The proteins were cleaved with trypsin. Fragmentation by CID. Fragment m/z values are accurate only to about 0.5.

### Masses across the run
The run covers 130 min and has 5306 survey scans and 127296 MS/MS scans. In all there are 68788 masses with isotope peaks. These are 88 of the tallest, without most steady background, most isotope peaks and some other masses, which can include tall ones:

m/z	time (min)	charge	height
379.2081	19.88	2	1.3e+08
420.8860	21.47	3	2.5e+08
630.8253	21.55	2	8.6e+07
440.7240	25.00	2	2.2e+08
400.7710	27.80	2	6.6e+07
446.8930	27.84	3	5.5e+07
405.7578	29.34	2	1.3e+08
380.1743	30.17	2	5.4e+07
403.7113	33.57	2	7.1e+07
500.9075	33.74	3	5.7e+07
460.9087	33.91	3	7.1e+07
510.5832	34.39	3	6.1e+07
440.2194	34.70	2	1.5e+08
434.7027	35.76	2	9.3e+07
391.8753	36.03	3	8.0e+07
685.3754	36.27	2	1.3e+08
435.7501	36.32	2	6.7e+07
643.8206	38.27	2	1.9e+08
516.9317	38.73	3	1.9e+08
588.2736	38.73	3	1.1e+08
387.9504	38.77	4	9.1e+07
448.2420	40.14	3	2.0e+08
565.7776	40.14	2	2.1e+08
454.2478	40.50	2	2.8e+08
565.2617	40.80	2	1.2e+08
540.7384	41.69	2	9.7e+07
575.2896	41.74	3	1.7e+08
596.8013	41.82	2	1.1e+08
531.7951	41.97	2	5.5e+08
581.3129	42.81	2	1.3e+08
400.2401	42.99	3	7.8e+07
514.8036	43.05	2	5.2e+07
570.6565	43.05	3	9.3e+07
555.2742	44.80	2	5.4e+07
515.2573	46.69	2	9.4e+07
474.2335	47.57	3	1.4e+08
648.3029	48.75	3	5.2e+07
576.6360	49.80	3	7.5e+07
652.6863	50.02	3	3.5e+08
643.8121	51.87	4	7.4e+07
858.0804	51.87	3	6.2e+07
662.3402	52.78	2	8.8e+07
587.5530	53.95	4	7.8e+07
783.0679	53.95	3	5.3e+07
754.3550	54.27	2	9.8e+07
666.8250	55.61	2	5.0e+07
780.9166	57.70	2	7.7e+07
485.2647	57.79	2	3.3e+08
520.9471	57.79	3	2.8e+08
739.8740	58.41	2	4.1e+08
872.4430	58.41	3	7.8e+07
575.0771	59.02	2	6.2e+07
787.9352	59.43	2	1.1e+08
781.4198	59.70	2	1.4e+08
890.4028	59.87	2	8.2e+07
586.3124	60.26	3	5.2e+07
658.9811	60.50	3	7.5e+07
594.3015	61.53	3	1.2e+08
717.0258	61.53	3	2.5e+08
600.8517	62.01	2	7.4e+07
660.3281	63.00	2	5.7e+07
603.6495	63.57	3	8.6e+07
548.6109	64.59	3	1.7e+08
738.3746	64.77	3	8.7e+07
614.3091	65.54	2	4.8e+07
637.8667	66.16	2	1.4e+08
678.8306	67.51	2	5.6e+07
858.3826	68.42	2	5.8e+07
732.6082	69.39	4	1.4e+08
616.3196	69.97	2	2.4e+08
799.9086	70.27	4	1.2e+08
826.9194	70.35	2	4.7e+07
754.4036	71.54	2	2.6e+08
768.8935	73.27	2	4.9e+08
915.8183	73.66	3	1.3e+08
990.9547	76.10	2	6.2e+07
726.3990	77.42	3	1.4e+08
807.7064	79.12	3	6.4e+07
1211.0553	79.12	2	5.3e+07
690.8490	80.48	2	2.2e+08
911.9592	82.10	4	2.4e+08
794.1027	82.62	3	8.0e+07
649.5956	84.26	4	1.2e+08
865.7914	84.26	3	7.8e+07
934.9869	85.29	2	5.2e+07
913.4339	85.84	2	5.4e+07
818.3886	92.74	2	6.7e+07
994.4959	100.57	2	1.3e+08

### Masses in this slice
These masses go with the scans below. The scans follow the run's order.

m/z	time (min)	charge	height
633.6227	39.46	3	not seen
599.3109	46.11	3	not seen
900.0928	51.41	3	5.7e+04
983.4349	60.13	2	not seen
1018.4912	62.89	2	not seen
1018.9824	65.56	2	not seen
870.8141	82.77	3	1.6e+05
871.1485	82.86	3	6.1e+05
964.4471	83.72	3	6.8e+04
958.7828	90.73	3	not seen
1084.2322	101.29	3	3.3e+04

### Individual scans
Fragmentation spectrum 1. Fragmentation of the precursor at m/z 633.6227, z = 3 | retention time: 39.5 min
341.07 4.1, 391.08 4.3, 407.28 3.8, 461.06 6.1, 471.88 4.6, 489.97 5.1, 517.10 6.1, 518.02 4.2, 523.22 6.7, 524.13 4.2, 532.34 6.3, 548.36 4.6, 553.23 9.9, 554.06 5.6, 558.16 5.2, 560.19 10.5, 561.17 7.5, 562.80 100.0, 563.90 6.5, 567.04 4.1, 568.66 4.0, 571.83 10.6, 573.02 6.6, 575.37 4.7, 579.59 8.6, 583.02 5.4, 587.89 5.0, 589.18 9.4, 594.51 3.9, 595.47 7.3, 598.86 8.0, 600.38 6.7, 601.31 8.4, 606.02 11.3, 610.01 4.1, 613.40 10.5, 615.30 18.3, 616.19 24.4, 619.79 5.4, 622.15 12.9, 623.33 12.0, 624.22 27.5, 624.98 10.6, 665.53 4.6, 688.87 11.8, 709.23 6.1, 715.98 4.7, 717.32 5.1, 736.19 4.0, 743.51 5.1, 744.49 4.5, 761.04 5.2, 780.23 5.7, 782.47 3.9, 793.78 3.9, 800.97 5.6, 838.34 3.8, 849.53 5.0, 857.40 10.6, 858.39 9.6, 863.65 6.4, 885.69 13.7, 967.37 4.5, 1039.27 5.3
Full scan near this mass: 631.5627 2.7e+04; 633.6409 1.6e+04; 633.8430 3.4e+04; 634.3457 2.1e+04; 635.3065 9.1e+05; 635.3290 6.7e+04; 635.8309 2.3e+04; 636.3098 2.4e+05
Shortlist:
#1 KIHSGEKAHQ(+0.98)C(+57.02)EEC(+57.02)GK 0.60
Assignments:
m/z 523.22: b5
m/z 553.23: y14+++
m/z 560.19: y9++
m/z 615.30: y10-H2O++
m/z 622.15: y5
m/z 624.22: y10++
m/z 688.87: y11++
m/z 717.32: y12++
m/z 885.69: y15++

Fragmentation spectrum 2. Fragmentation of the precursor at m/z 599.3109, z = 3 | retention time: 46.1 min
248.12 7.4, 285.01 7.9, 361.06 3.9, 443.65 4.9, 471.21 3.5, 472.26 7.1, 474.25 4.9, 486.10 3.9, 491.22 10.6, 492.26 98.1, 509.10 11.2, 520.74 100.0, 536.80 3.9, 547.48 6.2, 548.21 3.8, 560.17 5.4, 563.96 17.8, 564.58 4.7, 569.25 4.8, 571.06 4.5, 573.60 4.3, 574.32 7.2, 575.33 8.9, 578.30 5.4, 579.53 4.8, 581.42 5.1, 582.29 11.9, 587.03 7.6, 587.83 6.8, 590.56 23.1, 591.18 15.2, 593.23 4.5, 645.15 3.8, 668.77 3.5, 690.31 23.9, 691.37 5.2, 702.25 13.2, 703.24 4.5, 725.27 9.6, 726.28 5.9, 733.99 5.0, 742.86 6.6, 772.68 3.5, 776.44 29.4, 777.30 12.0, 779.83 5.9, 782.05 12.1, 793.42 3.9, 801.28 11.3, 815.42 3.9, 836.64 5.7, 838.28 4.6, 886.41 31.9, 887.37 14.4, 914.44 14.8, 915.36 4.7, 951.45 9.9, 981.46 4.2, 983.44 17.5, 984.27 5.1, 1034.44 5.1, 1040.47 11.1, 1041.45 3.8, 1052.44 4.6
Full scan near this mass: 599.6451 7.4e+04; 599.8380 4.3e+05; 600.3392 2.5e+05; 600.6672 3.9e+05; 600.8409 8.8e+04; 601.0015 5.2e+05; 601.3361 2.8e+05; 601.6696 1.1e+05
Shortlist:
#1 LGHAETDEQLQNIISK 0.90
Assignments:
m/z 472.26: y8++
m/z 491.22: b9++
m/z 574.32: y5
m/z 591.18: b6-H2O
m/z 668.77: b12++
m/z 702.25: y6
m/z 703.24: y6 isotope
m/z 725.27: b13++
m/z 782.05: b14++
m/z 815.42: y7
m/z 981.46: b9

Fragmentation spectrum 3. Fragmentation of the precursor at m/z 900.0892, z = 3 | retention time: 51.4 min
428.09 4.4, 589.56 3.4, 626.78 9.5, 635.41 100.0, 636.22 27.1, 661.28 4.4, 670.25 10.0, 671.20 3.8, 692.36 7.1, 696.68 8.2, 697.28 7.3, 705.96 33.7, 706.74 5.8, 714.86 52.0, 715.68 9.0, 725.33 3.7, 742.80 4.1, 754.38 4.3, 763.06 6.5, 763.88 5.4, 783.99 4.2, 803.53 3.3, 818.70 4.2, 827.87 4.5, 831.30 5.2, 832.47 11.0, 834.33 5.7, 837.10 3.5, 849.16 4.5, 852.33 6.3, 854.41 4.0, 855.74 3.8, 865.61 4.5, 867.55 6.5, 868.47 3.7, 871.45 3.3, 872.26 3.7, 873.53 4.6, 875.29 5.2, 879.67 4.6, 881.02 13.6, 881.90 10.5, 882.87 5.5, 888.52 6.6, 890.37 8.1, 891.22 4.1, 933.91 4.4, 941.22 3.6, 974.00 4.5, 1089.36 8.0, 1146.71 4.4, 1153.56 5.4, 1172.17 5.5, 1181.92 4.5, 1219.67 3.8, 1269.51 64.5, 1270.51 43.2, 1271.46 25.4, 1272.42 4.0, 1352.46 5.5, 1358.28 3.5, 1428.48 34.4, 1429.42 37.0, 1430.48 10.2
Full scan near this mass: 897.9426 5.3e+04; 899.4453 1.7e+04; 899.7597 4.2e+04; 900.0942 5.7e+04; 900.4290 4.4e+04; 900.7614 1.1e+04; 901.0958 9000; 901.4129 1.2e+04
Shortlist:
#1 AGDGRPC(+57.02)PTAESASAPPEDPNVNFLK selected as M+1 0.40
Assignments:
m/z 626.78: b13-H2O++
m/z 635.41: y11++ or b13++
m/z 670.25: b14-H2O++
m/z 705.96: b15-H2O++ or y13-NH3++
m/z 714.86: b15++
m/z 831.30: y7
m/z 933.91: b19++
m/z 1089.36: b22++
m/z 1269.51: y11
m/z 1428.48: b15
m/z 1429.42: b15 isotope

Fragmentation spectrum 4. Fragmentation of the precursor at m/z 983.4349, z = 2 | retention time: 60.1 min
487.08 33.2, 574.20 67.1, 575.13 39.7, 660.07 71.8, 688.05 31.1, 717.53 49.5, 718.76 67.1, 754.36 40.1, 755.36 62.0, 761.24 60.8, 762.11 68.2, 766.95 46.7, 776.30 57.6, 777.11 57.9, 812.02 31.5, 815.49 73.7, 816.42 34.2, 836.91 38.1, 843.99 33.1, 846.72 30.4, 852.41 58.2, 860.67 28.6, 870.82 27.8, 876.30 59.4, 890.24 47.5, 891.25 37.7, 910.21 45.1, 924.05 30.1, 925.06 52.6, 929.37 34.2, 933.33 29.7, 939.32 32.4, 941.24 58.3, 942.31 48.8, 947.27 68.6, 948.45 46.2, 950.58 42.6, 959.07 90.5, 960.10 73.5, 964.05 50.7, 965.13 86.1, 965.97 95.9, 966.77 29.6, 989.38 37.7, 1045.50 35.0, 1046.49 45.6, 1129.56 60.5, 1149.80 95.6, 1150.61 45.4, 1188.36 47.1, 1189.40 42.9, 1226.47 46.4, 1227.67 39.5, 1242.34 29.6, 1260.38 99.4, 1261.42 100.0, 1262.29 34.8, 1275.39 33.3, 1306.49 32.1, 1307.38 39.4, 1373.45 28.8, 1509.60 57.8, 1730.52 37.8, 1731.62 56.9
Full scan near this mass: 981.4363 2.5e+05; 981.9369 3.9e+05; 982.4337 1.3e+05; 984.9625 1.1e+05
Shortlist:
#1 SM(+15.99)SYYETVLDTPEMQR 0.90
Assignments:
m/z 660.07: y5 or y11++
m/z 761.24: y6
m/z 777.11: b6
m/z 876.30: y7
m/z 989.38: y8
m/z 1189.40: y10
m/z 1306.49: b11
m/z 1731.62: y14

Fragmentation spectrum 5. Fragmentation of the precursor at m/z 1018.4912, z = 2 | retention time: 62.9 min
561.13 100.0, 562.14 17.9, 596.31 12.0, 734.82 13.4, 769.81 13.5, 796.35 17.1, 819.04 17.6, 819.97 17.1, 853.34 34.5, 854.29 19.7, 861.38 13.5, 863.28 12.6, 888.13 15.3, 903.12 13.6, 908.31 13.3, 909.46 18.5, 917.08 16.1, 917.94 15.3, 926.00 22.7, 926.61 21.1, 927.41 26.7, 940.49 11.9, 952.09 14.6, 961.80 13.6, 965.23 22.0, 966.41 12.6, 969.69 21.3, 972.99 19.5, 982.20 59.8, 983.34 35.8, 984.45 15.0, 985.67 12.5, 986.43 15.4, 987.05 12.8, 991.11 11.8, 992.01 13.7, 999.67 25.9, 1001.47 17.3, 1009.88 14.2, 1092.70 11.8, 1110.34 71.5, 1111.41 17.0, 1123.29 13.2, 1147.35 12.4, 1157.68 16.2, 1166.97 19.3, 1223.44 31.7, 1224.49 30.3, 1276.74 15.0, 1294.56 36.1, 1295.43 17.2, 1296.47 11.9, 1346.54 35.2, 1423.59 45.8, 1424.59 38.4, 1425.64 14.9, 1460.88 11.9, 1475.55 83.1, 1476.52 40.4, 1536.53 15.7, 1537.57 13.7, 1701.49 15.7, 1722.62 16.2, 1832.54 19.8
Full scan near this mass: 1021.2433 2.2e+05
Shortlist:
#1 NAENAIEALKEYEPEMGK 0.99
Assignments:
m/z 561.13: y5
m/z 562.14: y5 isotope
m/z 853.34: y7
m/z 854.29: y7 isotope
m/z 861.38: y15++
m/z 908.31: b9-H2O
m/z 926.00: y16++
m/z 965.23: y8-NH3
m/z 966.41: y8-NH3 isotope
m/z 982.20: y8
m/z 983.34: y8 isotope
m/z 1110.34: y9
m/z 1111.41: y9 isotope
m/z 1223.44: y10
m/z 1224.49: y10 isotope
m/z 1294.56: y11
m/z 1295.43: y11 isotope
m/z 1346.54: b12
m/z 1423.59: y12
m/z 1424.59: y12 isotope
m/z 1475.55: b13
m/z 1476.52: b13 isotope
m/z 1536.53: y13
m/z 1537.57: y13 isotope

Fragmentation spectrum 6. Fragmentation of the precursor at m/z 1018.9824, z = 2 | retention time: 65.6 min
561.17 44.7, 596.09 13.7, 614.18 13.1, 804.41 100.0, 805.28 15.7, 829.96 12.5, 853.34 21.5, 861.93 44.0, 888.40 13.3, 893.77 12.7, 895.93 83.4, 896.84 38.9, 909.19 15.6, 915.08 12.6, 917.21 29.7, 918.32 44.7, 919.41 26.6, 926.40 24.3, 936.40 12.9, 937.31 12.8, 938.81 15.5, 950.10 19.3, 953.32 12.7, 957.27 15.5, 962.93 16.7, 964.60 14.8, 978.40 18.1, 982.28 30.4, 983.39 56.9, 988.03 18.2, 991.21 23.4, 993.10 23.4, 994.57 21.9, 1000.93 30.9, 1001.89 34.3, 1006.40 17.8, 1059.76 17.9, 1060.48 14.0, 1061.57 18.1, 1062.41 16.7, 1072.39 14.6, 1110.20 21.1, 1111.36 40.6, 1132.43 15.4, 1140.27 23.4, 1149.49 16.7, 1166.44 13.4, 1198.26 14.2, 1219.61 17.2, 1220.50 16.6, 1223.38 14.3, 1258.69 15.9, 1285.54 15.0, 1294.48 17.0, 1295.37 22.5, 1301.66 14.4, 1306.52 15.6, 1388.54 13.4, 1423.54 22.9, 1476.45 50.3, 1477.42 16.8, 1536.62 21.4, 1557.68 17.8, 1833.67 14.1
Compared with scan 5, this peptide measures about 0.98 Da heavier. The peaks in common include that scan's y5, y7, y8, y10, y11, y12, y13 and y16++.
Shortlist:
#1 NAEN(+0.98)AIEALKEYEPEMGK 0.98
Assignments:
m/z 561.17: y5
m/z 596.09: b6-H2O
m/z 614.18: b6
m/z 804.41: y14++
m/z 853.34: y7
m/z 861.93: y15++
m/z 926.40: y16++
m/z 982.28: y8
m/z 1166.44: b11-H2O
m/z 1223.38: y10
m/z 1294.48: y11
m/z 1423.54: y12
m/z 1476.45: b13
m/z 1477.42: b13 isotope
m/z 1536.62: y13
m/z 1833.67: b16

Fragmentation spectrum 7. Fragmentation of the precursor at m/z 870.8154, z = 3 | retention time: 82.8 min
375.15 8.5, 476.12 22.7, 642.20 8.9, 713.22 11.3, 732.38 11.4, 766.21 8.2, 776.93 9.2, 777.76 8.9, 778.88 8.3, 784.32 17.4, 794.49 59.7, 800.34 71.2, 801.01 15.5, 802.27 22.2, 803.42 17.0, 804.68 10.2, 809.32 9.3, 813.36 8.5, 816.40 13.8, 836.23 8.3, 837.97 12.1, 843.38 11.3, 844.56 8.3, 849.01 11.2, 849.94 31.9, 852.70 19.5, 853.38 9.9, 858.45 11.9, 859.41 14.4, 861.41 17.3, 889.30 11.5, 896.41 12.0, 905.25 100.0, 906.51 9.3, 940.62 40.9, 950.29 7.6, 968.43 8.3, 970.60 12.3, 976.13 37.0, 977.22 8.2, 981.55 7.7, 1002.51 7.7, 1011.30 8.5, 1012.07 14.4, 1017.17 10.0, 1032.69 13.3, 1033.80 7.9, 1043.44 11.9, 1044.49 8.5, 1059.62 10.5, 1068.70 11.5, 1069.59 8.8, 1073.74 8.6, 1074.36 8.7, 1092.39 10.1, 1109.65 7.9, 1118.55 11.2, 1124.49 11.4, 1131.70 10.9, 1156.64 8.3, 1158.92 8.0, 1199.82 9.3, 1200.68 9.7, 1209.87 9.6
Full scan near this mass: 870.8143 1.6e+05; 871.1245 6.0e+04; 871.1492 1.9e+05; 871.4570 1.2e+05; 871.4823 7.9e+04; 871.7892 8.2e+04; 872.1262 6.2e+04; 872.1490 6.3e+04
Shortlist:
#1 TMATAALAASPAPVSNLQVQVLTSLR 0.90
Assignments:
m/z 375.15: y3
m/z 476.12: y4 or b5
m/z 642.20: b7-H2O
m/z 713.22: b8-H2O
m/z 784.32: b9-H2O or b17++
m/z 802.27: b9
m/z 813.36: y15++
m/z 816.40: y7
m/z 861.41: y16++
m/z 889.30: b10
m/z 905.25: y17++
m/z 940.62: y18++
m/z 976.13: y19++
m/z 1002.51: b21-H2O++
m/z 1032.69: y20++
m/z 1043.44: y9
m/z 1044.49: y9 isotope
m/z 1109.65: b23-H2O++
m/z 1118.55: b23++
m/z 1156.64: y10

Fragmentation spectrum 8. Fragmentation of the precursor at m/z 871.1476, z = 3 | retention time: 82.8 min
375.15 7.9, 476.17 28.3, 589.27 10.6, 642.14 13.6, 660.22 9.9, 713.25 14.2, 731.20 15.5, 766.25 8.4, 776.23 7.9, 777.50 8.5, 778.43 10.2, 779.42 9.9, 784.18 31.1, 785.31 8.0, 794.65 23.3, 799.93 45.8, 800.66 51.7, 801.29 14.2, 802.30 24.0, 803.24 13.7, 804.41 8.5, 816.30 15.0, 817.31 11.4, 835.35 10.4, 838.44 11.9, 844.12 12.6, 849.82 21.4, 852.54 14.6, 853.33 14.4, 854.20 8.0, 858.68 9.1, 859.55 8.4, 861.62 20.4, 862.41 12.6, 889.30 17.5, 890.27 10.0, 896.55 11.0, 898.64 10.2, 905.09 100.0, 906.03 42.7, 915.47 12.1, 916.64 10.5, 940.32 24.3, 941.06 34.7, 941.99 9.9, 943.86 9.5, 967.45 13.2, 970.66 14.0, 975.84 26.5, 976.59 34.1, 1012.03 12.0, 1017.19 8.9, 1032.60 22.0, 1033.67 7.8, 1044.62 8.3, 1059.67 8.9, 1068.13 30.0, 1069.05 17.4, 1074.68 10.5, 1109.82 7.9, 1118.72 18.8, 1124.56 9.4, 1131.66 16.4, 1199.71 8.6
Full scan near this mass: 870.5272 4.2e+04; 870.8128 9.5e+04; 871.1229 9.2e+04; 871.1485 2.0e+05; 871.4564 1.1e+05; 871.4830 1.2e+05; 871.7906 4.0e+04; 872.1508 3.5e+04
Shortlist:
#1 TMATAALAASPAPVSNLQVQVLTSLR selected as M+1 0.90
Assignments:
m/z 375.15: y3
m/z 476.17: y4
m/z 589.27: y5
m/z 660.22: b7
m/z 713.25: b8-H2O
m/z 731.20: b8
m/z 777.50: y14++
m/z 784.18: b17++
m/z 802.30: b9
m/z 803.24: b9 isotope
m/z 816.30: y7
m/z 861.62: y16++
m/z 889.30: b10
m/z 890.27: b10 isotope
m/z 905.09: y17++
m/z 915.47: y8
m/z 1032.60: y20++
m/z 1068.13: y21++ or b22++
m/z 1118.72: b23++

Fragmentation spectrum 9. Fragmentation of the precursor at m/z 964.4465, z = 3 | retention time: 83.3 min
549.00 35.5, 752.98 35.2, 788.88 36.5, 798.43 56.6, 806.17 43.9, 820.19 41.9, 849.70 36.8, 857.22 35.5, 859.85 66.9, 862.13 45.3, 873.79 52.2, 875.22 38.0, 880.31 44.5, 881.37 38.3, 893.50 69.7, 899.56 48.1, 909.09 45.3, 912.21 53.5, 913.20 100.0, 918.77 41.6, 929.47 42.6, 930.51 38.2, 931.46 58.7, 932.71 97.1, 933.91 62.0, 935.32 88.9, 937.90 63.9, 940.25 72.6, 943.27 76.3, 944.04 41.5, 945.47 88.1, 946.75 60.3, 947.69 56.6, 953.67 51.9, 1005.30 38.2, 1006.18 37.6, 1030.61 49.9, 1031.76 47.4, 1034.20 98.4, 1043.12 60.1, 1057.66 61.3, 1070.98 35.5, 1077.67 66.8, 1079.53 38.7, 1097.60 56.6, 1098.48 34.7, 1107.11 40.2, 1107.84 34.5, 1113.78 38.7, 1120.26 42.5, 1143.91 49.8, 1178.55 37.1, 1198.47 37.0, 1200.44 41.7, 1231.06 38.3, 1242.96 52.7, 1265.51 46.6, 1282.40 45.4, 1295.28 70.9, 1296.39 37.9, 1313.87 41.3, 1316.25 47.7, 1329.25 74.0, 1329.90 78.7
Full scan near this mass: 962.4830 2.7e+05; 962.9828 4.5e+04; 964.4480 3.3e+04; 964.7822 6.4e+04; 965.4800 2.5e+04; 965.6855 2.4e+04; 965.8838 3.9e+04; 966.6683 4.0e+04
Shortlist:
#1 IM(+15.99)KPQDFEYIWQNFVEQEEGESK selected as M+1 0.80
Assignments:
m/z 549.00: y5
m/z 798.43: b12++
m/z 806.17: y7
m/z 935.32: y8
m/z 943.27: y15++
m/z 1005.30: b8
m/z 1034.20: y9
m/z 1043.12: b16++
m/z 1107.11: b17++
m/z 1295.28: y11
m/z 1296.39: y11 isotope

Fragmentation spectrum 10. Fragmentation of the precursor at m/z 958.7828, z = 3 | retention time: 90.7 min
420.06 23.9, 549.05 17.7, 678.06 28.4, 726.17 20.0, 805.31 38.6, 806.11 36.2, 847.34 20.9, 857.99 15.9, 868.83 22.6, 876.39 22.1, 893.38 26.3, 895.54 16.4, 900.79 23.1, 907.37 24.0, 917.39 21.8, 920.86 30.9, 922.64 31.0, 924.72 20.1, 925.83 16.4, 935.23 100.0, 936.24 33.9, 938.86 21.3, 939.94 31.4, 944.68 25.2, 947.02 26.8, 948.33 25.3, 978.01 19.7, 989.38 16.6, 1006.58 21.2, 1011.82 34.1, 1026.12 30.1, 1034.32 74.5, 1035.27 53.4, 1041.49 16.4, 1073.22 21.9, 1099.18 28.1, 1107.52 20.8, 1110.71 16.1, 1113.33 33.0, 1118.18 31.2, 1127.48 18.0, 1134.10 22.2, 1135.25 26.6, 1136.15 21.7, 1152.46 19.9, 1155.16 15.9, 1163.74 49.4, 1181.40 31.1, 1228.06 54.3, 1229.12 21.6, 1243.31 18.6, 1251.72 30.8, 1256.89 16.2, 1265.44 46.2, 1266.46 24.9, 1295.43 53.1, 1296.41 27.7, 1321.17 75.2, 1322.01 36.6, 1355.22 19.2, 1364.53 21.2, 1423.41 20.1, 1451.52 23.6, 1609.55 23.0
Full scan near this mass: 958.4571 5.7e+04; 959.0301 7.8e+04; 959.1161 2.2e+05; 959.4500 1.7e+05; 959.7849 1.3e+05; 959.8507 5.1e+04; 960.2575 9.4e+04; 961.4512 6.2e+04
Shortlist:
#1 IMKPQDFEYIWQNFVEQEEGESK 0.99
Assignments:
m/z 420.06: y4
m/z 549.05: y5
m/z 678.06: y6
m/z 726.17: b11++
m/z 805.31: y13++
m/z 847.34: b13++
m/z 920.86: b14++
m/z 935.23: y8
m/z 936.24: y8 isotope
m/z 989.38: b8
m/z 1034.32: y9
m/z 1035.27: y9 isotope
m/z 1099.18: b17++
m/z 1152.46: b9
m/z 1163.74: b18++
m/z 1181.40: y10
m/z 1228.06: b19++
m/z 1251.72: y20++
m/z 1256.89: b20++
m/z 1265.44: b10
m/z 1266.46: b10 isotope
m/z 1295.43: y11
m/z 1296.41: y11 isotope
m/z 1321.17: b21++
m/z 1364.53: b22++
m/z 1423.41: y12
m/z 1451.52: b11
m/z 1609.55: y13

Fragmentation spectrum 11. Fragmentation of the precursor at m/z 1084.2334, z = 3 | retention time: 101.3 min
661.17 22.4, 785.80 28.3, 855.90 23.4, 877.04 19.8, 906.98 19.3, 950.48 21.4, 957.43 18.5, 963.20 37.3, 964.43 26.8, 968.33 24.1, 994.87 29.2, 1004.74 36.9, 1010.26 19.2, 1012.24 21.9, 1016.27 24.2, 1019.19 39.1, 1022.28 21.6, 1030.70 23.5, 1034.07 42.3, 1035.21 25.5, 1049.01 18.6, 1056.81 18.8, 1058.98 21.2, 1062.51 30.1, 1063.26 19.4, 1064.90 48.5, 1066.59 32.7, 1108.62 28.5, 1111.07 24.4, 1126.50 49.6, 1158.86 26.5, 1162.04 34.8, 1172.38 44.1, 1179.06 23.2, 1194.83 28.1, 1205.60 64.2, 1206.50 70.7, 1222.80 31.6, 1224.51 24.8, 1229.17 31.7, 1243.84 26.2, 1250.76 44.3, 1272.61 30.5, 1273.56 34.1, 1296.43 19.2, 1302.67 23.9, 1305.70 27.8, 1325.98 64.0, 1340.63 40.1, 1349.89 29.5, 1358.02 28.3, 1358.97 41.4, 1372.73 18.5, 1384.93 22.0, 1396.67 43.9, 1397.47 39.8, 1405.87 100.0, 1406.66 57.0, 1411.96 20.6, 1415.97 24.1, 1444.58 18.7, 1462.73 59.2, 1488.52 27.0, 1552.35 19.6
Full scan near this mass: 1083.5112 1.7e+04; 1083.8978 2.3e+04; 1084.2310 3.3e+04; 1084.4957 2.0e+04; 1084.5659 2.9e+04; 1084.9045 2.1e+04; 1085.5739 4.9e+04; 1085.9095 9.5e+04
Shortlist:
#1 NLVLPGIGSFTIIDGNLVSGEDAGNNFFLQK selected as M+1 0.60
Assignments:
m/z 877.04: y16++
m/z 950.48: y8-NH3
m/z 963.20: y18++
m/z 1049.01: b21++
m/z 1126.50: y21++
m/z 1243.84: y23++
m/z 1272.61: y24++
m/z 1405.87: y27++
m/z 1462.73: y28++
m/z 1488.52: b29++
m/z 1552.35: b30++

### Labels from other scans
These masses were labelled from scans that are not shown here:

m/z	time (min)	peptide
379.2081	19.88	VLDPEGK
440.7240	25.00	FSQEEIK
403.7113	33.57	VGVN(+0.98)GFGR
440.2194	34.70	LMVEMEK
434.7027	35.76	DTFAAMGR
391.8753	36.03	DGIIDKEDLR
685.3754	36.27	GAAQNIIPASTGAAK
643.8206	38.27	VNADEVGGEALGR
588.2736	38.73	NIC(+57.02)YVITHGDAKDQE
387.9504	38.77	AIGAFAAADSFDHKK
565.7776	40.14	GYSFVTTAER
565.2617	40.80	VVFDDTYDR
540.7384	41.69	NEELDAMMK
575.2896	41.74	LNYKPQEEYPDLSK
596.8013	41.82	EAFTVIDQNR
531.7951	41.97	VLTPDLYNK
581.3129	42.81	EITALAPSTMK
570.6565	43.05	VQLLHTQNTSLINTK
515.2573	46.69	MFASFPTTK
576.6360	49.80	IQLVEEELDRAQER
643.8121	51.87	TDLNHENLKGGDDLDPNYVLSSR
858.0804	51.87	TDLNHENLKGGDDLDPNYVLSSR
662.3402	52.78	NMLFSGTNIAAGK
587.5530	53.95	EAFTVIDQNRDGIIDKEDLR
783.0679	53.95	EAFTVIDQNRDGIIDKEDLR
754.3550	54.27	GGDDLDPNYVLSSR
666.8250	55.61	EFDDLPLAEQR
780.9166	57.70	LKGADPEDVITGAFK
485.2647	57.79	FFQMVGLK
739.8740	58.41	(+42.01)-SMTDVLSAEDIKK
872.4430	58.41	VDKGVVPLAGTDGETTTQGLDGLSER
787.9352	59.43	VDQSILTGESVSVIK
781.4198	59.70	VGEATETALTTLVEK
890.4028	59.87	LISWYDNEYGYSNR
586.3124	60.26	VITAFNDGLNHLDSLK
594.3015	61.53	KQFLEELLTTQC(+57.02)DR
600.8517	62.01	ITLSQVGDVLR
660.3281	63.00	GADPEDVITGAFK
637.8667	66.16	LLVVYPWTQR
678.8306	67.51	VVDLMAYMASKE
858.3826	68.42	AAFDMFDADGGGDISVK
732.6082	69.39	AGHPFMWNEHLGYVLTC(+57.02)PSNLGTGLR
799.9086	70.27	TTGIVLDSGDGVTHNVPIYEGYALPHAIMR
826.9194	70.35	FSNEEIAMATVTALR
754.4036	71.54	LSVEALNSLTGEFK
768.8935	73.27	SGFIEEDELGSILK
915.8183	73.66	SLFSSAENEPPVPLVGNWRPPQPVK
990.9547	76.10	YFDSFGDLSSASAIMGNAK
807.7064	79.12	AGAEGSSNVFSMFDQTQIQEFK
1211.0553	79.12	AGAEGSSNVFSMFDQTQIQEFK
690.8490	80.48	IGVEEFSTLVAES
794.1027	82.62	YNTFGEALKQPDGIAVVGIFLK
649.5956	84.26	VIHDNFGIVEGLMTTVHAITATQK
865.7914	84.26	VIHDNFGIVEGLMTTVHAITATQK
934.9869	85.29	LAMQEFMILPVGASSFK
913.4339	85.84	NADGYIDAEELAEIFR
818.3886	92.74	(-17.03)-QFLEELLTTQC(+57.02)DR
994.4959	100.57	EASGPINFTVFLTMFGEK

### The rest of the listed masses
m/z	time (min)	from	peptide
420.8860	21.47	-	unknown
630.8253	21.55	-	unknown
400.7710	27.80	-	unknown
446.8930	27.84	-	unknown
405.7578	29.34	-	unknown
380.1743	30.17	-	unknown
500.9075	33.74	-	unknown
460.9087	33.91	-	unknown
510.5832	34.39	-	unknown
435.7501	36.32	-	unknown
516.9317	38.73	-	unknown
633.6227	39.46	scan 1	KIHSGEKAHQ(+0.98)C(+57.02)EEC(+57.02)GK (uncertain)
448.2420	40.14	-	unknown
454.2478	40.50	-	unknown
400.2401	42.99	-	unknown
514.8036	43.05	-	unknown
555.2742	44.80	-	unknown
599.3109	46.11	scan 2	LGHAETDEQLQNIISK
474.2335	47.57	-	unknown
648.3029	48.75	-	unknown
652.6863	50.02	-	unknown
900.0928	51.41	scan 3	AGDGRPC(+57.02)PTAESASAPPEDPNVNFLK selected as M+1 (only a guess)
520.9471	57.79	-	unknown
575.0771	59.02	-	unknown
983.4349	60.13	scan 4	SM(+15.99)SYYETVLDTPEMQR
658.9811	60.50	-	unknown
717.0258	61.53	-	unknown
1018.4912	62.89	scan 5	NAENAIEALKEYEPEMGK
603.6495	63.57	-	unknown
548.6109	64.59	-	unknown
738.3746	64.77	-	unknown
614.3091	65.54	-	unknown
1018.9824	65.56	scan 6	NAEN(+0.98)AIEALKEYEPEMGK
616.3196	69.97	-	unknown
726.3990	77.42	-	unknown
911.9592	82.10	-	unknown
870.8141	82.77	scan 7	TMATAALAASPAPVSNLQVQVLTSLR
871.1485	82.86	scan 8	TMATAALAASPAPVSNLQVQVLTSLR selected as M+1
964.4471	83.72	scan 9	IM(+15.99)KPQDFEYIWQNFVEQEEGESK selected as M+1 (uncertain)
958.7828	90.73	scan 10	IMKPQDFEYIWQNFVEQEEGESK
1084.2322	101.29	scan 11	NLVLPGIGSFTIIDGNLVSGEDAGNNFFLQK selected as M+1 (uncertain)